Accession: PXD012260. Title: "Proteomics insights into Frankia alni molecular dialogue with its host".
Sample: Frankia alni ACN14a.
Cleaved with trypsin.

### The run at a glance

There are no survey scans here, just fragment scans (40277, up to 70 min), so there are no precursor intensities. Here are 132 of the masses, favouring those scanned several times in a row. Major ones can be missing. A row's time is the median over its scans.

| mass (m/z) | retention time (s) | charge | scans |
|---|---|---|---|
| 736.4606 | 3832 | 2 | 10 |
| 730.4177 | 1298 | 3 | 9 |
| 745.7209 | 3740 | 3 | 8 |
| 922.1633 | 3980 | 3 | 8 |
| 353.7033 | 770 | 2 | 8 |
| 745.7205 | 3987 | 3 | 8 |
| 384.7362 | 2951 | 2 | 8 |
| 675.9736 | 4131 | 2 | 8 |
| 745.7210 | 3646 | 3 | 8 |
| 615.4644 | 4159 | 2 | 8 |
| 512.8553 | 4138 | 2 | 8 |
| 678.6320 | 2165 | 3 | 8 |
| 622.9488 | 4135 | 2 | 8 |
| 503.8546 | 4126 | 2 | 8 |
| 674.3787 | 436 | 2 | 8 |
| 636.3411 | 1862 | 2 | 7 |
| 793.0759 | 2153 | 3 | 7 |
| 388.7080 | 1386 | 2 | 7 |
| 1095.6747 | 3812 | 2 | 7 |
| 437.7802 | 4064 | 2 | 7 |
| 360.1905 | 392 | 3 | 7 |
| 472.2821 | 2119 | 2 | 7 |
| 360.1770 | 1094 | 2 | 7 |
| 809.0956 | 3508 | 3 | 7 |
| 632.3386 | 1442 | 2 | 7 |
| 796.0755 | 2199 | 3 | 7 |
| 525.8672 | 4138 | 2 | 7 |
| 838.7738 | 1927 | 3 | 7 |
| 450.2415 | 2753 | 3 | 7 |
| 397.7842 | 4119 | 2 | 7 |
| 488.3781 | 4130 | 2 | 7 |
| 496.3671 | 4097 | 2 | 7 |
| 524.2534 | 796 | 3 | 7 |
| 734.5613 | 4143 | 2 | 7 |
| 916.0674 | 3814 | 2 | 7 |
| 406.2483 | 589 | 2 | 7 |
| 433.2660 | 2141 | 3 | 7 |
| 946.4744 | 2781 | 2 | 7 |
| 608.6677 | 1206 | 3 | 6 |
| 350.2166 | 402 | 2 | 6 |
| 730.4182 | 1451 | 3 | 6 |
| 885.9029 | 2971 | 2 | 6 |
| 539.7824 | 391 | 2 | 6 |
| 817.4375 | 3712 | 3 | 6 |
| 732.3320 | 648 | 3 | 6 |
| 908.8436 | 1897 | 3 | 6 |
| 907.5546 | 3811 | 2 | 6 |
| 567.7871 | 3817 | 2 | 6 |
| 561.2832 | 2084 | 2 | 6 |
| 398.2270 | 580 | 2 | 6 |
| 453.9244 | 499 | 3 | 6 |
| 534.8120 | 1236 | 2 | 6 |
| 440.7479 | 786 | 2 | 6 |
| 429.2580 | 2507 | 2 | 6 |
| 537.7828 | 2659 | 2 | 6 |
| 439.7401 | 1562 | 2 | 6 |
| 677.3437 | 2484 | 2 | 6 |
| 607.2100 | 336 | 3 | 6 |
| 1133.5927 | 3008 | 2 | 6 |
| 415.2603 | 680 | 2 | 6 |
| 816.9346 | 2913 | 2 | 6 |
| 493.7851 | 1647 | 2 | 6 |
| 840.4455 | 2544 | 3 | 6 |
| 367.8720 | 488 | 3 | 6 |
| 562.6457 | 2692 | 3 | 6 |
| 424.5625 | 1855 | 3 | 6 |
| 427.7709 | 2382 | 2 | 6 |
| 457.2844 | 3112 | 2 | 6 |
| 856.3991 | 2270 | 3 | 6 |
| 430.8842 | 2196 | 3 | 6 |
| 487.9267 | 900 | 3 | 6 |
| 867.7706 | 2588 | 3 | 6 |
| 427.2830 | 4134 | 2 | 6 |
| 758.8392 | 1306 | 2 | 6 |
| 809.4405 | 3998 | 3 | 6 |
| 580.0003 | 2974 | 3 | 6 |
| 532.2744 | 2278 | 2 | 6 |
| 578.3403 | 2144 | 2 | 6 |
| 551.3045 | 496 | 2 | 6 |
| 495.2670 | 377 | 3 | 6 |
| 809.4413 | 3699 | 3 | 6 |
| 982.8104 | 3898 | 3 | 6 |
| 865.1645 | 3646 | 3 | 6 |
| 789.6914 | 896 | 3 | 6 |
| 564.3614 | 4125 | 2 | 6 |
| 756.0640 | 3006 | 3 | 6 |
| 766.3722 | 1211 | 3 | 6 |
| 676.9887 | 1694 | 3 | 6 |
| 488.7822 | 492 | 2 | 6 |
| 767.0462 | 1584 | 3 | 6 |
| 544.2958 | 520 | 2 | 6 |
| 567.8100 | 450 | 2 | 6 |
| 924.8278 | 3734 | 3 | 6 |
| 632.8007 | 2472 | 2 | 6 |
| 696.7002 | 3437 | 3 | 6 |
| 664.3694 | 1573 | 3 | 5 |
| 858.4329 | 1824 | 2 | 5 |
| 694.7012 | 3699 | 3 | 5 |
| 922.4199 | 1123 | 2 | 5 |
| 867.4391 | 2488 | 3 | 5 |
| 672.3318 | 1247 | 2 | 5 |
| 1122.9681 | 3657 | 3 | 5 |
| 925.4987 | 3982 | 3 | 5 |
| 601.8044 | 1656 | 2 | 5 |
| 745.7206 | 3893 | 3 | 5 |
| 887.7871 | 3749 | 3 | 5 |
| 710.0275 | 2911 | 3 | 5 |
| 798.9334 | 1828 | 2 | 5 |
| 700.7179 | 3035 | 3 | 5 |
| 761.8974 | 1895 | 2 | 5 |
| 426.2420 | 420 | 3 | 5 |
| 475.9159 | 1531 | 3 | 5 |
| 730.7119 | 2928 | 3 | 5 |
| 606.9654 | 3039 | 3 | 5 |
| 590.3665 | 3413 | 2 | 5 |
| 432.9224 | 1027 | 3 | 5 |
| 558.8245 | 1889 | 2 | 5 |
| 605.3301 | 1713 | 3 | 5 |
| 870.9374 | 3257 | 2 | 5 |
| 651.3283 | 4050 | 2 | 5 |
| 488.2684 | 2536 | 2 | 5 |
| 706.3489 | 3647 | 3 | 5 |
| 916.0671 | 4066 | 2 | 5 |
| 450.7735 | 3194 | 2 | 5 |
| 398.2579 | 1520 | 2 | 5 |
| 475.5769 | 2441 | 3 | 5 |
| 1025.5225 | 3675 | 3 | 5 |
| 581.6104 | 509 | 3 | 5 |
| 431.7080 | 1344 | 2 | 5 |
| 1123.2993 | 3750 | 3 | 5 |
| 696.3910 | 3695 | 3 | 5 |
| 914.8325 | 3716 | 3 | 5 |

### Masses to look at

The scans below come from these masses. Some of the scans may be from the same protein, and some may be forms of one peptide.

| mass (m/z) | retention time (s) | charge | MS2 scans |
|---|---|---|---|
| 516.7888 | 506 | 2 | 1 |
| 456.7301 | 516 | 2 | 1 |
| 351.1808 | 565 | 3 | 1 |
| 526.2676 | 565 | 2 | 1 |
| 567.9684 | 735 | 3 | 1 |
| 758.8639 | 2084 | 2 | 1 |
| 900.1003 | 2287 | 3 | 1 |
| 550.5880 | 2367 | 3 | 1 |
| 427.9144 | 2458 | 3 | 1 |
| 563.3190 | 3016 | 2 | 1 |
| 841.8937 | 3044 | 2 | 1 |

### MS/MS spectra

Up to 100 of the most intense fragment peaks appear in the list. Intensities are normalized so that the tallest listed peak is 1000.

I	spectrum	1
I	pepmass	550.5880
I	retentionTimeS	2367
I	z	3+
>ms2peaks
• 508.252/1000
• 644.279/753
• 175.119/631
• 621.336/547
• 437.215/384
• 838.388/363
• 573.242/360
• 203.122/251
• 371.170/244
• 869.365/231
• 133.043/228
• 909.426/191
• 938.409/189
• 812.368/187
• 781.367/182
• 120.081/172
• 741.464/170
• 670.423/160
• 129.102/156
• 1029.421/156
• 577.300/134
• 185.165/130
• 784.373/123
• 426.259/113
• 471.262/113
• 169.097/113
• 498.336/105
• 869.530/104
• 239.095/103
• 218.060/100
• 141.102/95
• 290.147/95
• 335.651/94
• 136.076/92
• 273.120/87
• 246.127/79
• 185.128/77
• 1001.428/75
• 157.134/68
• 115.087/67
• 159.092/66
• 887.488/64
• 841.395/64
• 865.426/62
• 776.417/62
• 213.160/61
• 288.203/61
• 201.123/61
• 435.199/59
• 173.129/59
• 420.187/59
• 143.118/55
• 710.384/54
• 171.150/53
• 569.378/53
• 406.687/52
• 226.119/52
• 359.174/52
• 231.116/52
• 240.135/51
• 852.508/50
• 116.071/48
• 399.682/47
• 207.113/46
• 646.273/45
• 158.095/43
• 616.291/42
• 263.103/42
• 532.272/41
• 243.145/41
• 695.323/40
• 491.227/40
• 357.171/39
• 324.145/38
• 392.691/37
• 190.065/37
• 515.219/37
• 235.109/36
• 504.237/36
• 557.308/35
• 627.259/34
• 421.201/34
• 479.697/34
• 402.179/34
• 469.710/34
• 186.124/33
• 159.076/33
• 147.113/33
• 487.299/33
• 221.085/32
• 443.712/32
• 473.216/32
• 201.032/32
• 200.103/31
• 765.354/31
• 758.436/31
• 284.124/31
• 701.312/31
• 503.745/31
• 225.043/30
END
Plausible peptides:
* WRDDAPAGC(cam)LAFDR (99%)
Protein: Alpha-1,4-glucosidase (aglA, Q0RPN5)
Identified fragments: 120.081 -> imm F; 133.043 -> imm C(cam); 141.102 -> int AP-CO; 157.134 -> int LA-CO; 158.095 -> y1-NH3; 159.092 -> imm W; 169.097 -> int AP; 175.119 -> y1; 185.128 -> int LA; 190.065 -> int GC(cam)-CO; 218.060 -> int GC(cam); 226.119 -> int PAG; 235.109 -> int FD-CO; 240.135 -> int APA; 263.103 -> int FD; 273.120 -> y2-NH3; 284.124 -> int DAP; 290.147 -> y2; 371.170 -> b6++; 402.179 -> int AGC(cam)L; 406.687 -> b7++; 420.187 -> y3-NH3; 435.199 -> b8++; 437.215 -> y3; 491.227 -> y4-NH3; 503.745 -> y9++; 508.252 -> y4; 515.219 -> b9++; 573.242 -> b4; 621.336 -> y5; 627.259 -> b5-NH3; 644.279 -> b5; 781.367 -> y6; 784.373 -> a7; 812.368 -> b7; 838.388 -> y7; 909.426 -> y8; 1001.428 -> a9; 1029.421 -> b9
Probable second peptide in the scan: MVQATAPLLR, charge 2, m/z 550.32; its peaks: 231.116 -> b2; 288.203 -> y2; 359.174 -> b3; 569.378 -> y5; 670.423 -> y6; 741.464 -> y7

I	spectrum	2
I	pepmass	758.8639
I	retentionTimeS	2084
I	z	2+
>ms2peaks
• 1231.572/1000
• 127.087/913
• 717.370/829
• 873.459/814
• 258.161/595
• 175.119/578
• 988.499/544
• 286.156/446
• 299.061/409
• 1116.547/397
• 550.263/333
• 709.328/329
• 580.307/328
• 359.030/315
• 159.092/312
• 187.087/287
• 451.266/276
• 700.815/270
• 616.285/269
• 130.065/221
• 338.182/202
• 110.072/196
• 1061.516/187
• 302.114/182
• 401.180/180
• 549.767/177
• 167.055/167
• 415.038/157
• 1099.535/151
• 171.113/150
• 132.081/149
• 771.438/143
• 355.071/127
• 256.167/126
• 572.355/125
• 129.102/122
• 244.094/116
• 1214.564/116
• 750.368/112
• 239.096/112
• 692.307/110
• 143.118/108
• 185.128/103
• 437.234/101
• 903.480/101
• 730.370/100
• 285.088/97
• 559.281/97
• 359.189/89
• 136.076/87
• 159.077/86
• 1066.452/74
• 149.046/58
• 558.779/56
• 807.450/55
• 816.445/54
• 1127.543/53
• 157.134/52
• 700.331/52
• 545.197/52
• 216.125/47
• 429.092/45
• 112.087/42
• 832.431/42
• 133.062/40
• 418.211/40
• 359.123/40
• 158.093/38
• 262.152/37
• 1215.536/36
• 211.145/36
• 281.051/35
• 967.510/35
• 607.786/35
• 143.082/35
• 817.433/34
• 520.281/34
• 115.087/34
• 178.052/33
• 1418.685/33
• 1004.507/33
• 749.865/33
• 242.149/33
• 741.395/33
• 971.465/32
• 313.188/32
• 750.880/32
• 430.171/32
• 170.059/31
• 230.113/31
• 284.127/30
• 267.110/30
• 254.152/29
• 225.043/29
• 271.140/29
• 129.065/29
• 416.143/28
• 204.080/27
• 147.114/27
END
Plausible peptides:
* VWDQDGVHEIYR (99%)
Protein: Alpha-1,4-glucosidase (aglA, Q0RPN5)
Identified fragments: 110.072 -> imm H; 112.087 -> imm R-NH3; 136.076 -> imm Y; 158.093 -> y1-NH3; 159.092 -> imm W; 175.119 -> y1; 244.094 -> int DQ; 258.161 -> a2; 267.110 -> int HE; 286.156 -> b2; 302.114 -> int WD; 338.182 -> y2; 359.123 -> int DQD; 401.180 -> b3; 416.143 -> int DQDG; 430.171 -> int WDQ; 437.234 -> y7++; 451.266 -> y3; 545.197 -> int WDQD; 549.767 -> y9-H2O++; 550.263 -> y9-NH3++; 558.779 -> y9++; 580.307 -> y4; 616.285 -> y10++; 700.815 -> y11-NH3++; 709.328 -> y11++; 717.370 -> y5; 749.865 -> prec-H2O++; 816.445 -> y6; 873.459 -> y7; 971.465 -> y8-NH3; 988.499 -> y8; 1066.452 -> b9; 1116.547 -> y9; 1231.572 -> y10

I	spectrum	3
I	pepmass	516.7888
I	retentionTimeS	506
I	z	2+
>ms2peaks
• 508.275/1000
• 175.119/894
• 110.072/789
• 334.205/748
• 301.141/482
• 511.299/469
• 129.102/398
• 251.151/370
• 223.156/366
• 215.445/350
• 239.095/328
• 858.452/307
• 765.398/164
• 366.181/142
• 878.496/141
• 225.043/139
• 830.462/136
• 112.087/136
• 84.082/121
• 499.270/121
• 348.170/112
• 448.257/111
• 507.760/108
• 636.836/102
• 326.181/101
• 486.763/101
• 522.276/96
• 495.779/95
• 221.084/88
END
Plausible peptides:
* HLDRPAPAR (99%)
Protein: N(4)-bis(aminopropyl)spermidine synthase C-terminal domain-containing protein (FRAAL5006, Q0RFU5)
Identified fragments: 110.072 -> imm H; 112.087 -> imm R-NH3; 175.119 -> y1; 223.156 -> a2; 251.151 -> b2; 326.181 -> y3-NH3; 334.205 -> y6++; 348.170 -> b3-H2O; 366.181 -> b3; 448.257 -> y8++; 508.275 -> prec-NH3++; 511.299 -> y5; 522.276 -> b4; 765.398 -> y7-NH3; 830.462 -> a8; 858.452 -> b8; 878.496 -> y8-NH3

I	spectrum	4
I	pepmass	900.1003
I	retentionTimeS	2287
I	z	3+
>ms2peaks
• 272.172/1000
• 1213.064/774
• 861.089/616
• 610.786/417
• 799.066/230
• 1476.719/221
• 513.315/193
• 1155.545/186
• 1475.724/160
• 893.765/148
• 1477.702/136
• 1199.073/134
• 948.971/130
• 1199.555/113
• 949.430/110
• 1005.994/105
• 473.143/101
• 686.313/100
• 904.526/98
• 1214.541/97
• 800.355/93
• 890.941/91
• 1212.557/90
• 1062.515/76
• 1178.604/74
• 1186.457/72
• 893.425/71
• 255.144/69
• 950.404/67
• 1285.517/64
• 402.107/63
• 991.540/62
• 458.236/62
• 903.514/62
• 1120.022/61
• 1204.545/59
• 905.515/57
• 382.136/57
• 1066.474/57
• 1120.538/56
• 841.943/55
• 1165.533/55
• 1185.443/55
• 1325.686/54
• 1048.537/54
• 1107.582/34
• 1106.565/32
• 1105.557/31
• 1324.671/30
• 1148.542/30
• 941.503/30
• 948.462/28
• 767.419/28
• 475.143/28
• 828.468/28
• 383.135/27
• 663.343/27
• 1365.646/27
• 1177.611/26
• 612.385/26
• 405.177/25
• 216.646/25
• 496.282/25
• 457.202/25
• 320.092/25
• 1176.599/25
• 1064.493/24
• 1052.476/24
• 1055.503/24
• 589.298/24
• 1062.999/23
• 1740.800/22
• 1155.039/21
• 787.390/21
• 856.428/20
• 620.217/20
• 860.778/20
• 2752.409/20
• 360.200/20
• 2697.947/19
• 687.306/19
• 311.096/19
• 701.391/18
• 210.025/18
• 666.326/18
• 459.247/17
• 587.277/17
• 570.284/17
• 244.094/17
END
Plausible peptides:
* DGELRDNPPGPVIDGSGFREEGEPR selected as M+3 (90%)
Protein: Alpha-1,4-glucosidase (aglA, Q0RPN5)
Identified fragments: 255.144 -> y2-NH3; 272.172 -> y2; 458.236 -> y4; 587.277 -> y5; 610.786 -> y11++; 686.313 -> b6; 800.355 -> b7; 890.941 -> y17-H2O++; 893.425 -> prec-NH3+++; 893.765 -> prec-NH3+++ isotope; 948.462 -> y18++; 948.971 -> y18++ isotope; 1062.999 -> y20++; 1120.538 -> a11; 1148.542 -> b11; 1212.557 -> b23++; 1213.064 -> b23++ isotope; 1475.724 -> b14; 1476.719 -> b14 isotope

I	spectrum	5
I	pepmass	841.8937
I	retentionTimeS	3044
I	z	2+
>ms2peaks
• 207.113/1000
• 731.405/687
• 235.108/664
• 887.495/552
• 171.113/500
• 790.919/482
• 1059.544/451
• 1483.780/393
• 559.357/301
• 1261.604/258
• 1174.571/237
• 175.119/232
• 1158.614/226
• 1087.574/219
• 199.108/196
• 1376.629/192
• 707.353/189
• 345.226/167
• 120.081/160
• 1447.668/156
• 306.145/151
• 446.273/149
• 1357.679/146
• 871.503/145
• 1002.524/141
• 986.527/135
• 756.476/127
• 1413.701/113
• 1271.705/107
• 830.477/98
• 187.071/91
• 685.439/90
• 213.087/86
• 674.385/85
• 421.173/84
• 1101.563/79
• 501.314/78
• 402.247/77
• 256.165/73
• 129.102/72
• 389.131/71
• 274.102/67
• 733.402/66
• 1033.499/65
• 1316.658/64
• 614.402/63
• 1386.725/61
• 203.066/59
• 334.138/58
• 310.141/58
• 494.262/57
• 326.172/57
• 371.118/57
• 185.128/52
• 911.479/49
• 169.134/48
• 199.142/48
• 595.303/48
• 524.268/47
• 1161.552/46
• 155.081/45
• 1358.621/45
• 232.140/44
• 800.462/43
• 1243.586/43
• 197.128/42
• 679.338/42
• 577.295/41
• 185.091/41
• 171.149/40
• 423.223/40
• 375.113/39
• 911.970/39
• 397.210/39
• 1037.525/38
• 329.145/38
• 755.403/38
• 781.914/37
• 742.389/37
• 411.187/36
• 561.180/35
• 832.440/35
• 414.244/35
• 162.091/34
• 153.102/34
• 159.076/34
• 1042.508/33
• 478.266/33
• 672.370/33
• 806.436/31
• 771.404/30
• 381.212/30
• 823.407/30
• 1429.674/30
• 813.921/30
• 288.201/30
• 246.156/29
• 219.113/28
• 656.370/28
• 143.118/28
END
Plausible peptides:
* SFADSDGDGVGDLTGLR selected as M+1 (99%)
Protein: Alpha-1,4-glucosidase (aglA, Q0RPN5)
Identified fragments: 120.081 -> imm F; 143.118 -> int GL-CO; 159.076 -> int TG; 171.113 -> int GL; 175.119 -> y1; 187.071 -> int AD; 203.066 -> int DS; 207.113 -> a2; 219.113 -> int FA; 235.108 -> b2; 274.102 -> int ADS; 288.201 -> y2; 306.145 -> b3; 329.145 -> int GDGV; 334.138 -> int FAD; 345.226 -> y3; 375.113 -> int DSDG; 389.131 -> int ADSD; 421.173 -> b4; 446.273 -> y4; 559.357 -> y5; 656.370 -> y6-H2O; 674.385 -> y6; 731.405 -> y7; 830.477 -> y8; 887.495 -> y9; 1002.524 -> y10; 1042.508 -> y11-NH3; 1059.544 -> y11; 1174.571 -> y12; 1243.586 -> y13-H2O; 1261.604 -> y13; 1358.621 -> y14-H2O; 1376.629 -> y14; 1447.668 -> y15

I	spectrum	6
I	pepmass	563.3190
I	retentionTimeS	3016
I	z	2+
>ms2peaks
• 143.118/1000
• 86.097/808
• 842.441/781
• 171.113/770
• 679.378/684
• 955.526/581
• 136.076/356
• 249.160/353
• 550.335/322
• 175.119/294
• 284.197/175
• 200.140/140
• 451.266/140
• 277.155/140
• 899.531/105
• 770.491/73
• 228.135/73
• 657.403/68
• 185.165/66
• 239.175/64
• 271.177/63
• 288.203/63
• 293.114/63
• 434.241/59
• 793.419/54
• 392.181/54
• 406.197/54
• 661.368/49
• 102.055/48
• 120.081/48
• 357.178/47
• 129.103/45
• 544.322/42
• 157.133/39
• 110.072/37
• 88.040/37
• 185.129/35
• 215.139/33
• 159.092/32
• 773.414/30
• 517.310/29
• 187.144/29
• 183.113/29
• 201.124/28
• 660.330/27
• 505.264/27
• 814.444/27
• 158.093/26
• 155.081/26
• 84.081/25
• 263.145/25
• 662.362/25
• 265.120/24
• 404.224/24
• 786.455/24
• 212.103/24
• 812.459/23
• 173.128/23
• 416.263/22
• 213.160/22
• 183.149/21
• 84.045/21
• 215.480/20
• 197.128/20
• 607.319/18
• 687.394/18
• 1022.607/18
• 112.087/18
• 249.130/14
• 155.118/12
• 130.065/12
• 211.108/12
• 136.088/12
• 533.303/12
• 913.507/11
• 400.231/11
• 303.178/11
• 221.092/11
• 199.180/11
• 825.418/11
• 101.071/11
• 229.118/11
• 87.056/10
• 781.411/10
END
Plausible peptides:
* AVLYEVYLR (99%)
Protein: Alpha-1,4-glucosidase (aglA, Q0RPN5)
Identified fragments: 84.045 -> imm E-H2O; 86.097 -> imm L/I; 102.055 -> imm E; 112.087 -> imm R-NH3; 136.076 -> imm Y; 143.118 -> a2; 158.093 -> y1-NH3; 171.113 -> b2; 175.119 -> y1; 185.165 -> int VL-CO; 201.124 -> int EV-CO; 211.108 -> int EV-H2O; 213.160 -> int VL; 229.118 -> int EV; 249.160 -> int LY-CO; 265.120 -> int YE-CO; 271.177 -> y2-NH3; 277.155 -> int LY; 284.197 -> b3; 288.203 -> y2; 293.114 -> int YE; 392.181 -> int YEV; 406.197 -> int LYE; 434.241 -> y3-NH3; 451.266 -> y3; 505.264 -> int VLYE; 533.303 -> y4-NH3; 550.335 -> y4; 661.368 -> y5-H2O; 679.378 -> y5; 825.418 -> y6-NH3; 842.441 -> y6; 955.526 -> y7

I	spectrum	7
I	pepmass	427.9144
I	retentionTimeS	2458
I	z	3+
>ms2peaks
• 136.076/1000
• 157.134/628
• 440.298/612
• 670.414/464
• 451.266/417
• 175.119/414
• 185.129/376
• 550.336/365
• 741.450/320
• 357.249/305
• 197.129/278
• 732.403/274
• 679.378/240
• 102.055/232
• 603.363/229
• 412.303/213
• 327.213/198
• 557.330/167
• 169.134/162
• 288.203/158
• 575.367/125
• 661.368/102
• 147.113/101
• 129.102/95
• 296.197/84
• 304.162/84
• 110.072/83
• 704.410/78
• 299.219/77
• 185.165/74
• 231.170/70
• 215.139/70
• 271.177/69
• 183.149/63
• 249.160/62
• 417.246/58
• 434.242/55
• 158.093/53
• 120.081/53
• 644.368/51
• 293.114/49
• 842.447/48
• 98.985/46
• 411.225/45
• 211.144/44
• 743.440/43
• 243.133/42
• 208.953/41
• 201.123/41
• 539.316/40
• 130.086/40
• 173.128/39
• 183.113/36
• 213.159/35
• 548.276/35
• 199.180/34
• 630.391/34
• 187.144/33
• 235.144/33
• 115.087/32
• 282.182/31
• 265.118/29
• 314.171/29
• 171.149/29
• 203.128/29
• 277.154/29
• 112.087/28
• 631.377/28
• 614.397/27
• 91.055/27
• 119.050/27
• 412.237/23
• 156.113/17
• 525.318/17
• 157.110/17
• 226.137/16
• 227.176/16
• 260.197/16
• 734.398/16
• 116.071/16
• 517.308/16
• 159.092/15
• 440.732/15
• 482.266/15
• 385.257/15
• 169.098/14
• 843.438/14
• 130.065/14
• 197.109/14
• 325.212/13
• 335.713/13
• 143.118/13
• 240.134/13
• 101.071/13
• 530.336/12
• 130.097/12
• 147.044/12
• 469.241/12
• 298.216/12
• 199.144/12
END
Relative to scan 6, this peptide measures about 156.10 Da heavier. Shared peaks include that scan's y1, y2, y3, y4, y5 and y6. Shifted by that mass: scan 6's b2 to 327.213 (b3 here), b3 to 440.298 (b4 here).
Plausible peptides:
* RAVLYEVYLR (99%)
Protein: Alpha-1,4-glucosidase (aglA, Q0RPN5)
Identified fragments: 102.055 -> imm E; 112.087 -> imm R-NH3; 136.076 -> imm Y; 157.110 -> y1-H2O; 158.093 -> y1-NH3; 175.119 -> y1; 185.165 -> int VL-CO; 213.159 -> int VL; 226.137 -> y3++; 249.160 -> int LY-CO; 265.118 -> int YE-CO; 271.177 -> y2-NH3; 277.154 -> int LY; 288.203 -> y2; 293.114 -> int YE; 299.219 -> a3; 327.213 -> b3; 412.303 -> a4; 434.242 -> y3-NH3; 440.298 -> b4; 451.266 -> y3; 550.336 -> y4; 575.367 -> a5; 603.363 -> b5; 661.368 -> y5-H2O; 679.378 -> y5; 704.410 -> a6; 732.403 -> b6; 842.447 -> y6
Probable second peptide in the scan: LALEAPIK, charge 2, m/z 427.77; its peaks: 147.113 -> y1; 185.129 -> b2; 260.197 -> y2; 357.249 -> y3; 557.330 -> y5; 670.414 -> y6; 741.450 -> y7

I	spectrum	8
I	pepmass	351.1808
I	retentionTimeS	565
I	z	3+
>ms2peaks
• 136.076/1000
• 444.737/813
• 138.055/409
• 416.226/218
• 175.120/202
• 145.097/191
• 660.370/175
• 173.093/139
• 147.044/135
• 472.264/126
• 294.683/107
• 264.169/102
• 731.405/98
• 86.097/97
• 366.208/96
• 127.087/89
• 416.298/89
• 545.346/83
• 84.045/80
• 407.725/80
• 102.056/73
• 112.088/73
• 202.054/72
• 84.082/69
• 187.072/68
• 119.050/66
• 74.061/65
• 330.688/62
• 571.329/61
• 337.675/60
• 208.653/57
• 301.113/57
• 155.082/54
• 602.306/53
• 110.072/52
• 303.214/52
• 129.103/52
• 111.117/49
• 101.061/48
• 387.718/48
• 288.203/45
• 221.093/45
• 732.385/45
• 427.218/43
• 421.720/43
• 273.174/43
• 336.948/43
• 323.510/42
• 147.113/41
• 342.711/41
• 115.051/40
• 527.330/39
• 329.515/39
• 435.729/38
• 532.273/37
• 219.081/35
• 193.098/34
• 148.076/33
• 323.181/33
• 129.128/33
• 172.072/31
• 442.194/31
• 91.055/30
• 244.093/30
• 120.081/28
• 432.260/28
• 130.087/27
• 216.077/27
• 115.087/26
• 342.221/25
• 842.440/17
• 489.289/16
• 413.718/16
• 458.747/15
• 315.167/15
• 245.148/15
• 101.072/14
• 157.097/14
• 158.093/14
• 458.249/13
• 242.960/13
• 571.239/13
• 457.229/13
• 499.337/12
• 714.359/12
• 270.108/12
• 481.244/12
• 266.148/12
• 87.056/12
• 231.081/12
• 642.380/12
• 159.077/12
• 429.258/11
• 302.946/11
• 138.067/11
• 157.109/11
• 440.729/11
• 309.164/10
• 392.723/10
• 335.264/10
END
Plausible peptides:
* YGGGEVGTRR (99%)
Protein: Alpha-1,4-glucosidase (aglA, Q0RPN5)
Identified fragments: 74.061 -> imm T; 84.045 -> imm E-H2O; 102.056 -> imm E; 112.088 -> imm R-NH3; 136.076 -> imm Y; 157.109 -> y1-H2O; 158.093 -> y1-NH3; 172.072 -> int GGG; 175.120 -> y1; 193.098 -> a2; 221.093 -> b2; 244.093 -> int GGE; 245.148 -> y4++; 294.683 -> y5++; 301.113 -> int GGGE; 387.718 -> y7++; 416.226 -> y8++; 435.729 -> y9-H2O++; 444.737 -> y9++; 472.264 -> y4-NH3; 489.289 -> y4; 571.329 -> y5-NH3

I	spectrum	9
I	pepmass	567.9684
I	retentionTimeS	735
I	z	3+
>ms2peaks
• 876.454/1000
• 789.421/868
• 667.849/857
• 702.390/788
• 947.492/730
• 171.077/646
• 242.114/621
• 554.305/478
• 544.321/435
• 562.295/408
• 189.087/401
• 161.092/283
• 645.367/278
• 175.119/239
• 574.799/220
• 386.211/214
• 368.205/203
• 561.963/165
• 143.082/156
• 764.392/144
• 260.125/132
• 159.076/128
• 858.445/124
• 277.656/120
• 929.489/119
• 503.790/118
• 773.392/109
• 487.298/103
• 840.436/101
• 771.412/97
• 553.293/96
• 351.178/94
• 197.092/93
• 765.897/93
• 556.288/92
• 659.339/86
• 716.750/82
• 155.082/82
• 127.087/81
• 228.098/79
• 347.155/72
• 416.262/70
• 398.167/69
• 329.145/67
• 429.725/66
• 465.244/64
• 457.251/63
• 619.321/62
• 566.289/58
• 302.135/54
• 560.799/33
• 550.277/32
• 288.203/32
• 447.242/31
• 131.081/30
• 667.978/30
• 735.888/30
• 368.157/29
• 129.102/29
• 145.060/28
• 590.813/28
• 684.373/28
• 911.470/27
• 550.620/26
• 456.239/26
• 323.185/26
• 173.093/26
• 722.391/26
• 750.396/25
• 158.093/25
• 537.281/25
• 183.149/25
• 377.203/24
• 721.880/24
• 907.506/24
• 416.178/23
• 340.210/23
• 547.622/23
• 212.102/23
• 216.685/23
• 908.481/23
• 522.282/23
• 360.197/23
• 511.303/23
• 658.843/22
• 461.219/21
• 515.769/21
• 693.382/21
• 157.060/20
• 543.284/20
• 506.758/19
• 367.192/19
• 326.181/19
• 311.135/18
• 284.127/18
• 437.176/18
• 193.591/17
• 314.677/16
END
Plausible peptides:
* GPGRPGPGTGSARPPGAGR (98%)
Protein: Membrane protein (FRAAL0011, Q0RUP5)
Identified fragments: 127.087 -> a2; 155.082 -> b2; 158.093 -> y1-NH3; 175.119 -> y1; 212.102 -> b3; 277.656 -> y6++; 340.210 -> a4; 351.178 -> b4-NH3; 360.197 -> y4; 368.205 -> b4; 447.242 -> b5-H2O; 457.251 -> y5; 522.282 -> b6; 537.281 -> y6-NH3; 554.305 -> y6; 561.963 -> prec-H2O+++; 562.295 -> prec-NH3+++; 566.289 -> b13-NH3++; 574.799 -> b13++; 590.813 -> y13++; 658.843 -> y15-H2O++; 659.339 -> y15-NH3++; 667.849 -> y15++; 693.382 -> y7-NH3; 735.888 -> b17++; 764.392 -> b18++; 765.897 -> y17-NH3++
Probable second peptide in the scan: STASSGTGAQIR, charge 2, m/z 568.29; its peaks: 189.087 -> b2; 260.125 -> b3; 288.203 -> y2; 347.155 -> b4; 416.262 -> y3; 487.298 -> y4; 544.321 -> y5; 645.367 -> y6; 702.390 -> y7; 789.421 -> y8; 876.454 -> y9; 947.492 -> y10

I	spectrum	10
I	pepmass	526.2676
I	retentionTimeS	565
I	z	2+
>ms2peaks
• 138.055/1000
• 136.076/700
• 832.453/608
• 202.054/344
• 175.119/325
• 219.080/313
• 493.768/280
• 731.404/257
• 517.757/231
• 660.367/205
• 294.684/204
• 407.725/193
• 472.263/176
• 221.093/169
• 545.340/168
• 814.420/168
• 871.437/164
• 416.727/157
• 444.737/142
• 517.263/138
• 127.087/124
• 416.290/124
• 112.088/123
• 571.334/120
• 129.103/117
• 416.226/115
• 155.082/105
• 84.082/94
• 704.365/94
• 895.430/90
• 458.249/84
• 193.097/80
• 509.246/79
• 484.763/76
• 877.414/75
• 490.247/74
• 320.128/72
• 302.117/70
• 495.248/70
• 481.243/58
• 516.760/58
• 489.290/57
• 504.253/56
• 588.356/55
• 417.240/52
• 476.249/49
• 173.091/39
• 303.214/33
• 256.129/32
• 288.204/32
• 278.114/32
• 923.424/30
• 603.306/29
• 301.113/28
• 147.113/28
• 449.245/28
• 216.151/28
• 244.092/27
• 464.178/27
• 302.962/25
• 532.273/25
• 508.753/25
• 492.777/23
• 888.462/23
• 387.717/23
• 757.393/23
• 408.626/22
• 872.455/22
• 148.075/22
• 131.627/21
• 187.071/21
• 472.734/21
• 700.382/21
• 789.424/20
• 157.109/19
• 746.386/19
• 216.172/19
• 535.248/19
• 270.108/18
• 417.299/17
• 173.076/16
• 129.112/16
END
The same neutral mass as scan 8, at another charge and at about the same time. Recurring here: scan 8's b2, y1, y4, y5++, y7++, y8++ and y9++.
Plausible peptides:
* YGGGEVGTRR (99%)
Protein: Alpha-1,4-glucosidase (aglA, Q0RPN5)
Identified fragments: 112.088 -> imm R-NH3; 129.112 -> imm R; 136.076 -> imm Y; 157.109 -> y1-H2O; 175.119 -> y1; 193.097 -> a2; 221.093 -> b2; 244.092 -> int GGE; 278.114 -> b3; 294.684 -> y5++; 301.113 -> int GGGE; 387.717 -> y7++; 416.226 -> y8++; 444.737 -> y9++; 464.178 -> b5; 472.263 -> y4-NH3; 489.290 -> y4; 517.263 -> prec-H2O++; 517.757 -> prec-NH3++; 571.334 -> y5-NH3; 588.356 -> y5; 700.382 -> y6-NH3; 757.393 -> y7-NH3; 814.420 -> y8-NH3; 871.437 -> y9-NH3; 877.414 -> b9; 888.462 -> y9

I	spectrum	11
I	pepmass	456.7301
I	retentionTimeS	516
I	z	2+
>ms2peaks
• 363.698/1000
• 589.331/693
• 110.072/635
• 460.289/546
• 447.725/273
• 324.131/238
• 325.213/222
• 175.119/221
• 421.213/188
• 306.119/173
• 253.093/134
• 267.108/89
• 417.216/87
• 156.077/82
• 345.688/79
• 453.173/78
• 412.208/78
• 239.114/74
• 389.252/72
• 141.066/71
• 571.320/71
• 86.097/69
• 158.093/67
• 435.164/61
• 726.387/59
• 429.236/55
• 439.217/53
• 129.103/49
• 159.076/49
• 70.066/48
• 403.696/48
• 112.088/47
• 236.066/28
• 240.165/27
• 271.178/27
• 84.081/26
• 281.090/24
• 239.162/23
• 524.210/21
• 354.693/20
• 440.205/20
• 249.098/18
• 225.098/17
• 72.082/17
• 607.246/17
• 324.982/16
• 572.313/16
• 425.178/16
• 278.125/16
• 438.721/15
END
Plausible peptides:
* ADHEATLR (99%)
Protein: Alpha-1,4-glucosidase (aglA, Q0RPN5)
Identified fragments: 86.097 -> imm L/I; 110.072 -> imm H; 112.088 -> imm R-NH3; 158.093 -> y1-NH3; 159.076 -> a2; 175.119 -> y1; 225.098 -> int DH-CO; 239.114 -> int HE-CO; 249.098 -> int HE-H2O; 253.093 -> int DH; 267.108 -> int HE; 271.178 -> y2-NH3; 306.119 -> b3-H2O; 324.131 -> b3; 354.693 -> y6-H2O++; 363.698 -> y6++; 389.252 -> y3; 412.208 -> y7-H2O++; 421.213 -> y7++; 425.178 -> a4; 435.164 -> b4-H2O; 447.725 -> prec-H2O++; 453.173 -> b4; 460.289 -> y4; 524.210 -> b5; 571.320 -> y5-H2O; 589.331 -> y5; 607.246 -> b6-H2O; 726.387 -> y6

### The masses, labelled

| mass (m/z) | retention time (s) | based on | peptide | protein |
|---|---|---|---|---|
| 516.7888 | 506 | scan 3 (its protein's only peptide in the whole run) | HLDRPAPAR | N(4)-bis(aminopropyl)spermidine synthase C-terminal domain-containing protein (Q0RFU5) (rests on one peptide) |
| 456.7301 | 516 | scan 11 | ADHEATLR | aglA |
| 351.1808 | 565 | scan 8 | YGGGEVGTRR | aglA |
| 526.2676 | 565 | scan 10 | YGGGEVGTRR | aglA |
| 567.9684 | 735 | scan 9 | GPGRPGPGTGSARPPGAGR | Membrane protein (Q0RUP5) |
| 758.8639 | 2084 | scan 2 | VWDQDGVHEIYR | aglA |
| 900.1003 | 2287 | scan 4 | DGELRDNPPGPVIDGSGFREEGEPR selected as M+3 | aglA |
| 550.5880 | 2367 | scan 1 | WRDDAPAGC(cam)LAFDR | aglA |
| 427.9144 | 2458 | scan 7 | RAVLYEVYLR | aglA |
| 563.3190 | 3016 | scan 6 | AVLYEVYLR | aglA |
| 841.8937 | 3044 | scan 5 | SFADSDGDGVGDLTGLR selected as M+1 | aglA |

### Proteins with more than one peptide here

- Scans 1, 2, 4, 5, 6, 7, 8, 10 and 11: 8 peptides of Alpha-1,4-glucosidase (aglA, Q0RPN5). These scans cover residues 41-67, 215-222, 243-279, 371-380 and 502-515 of its 596 residues.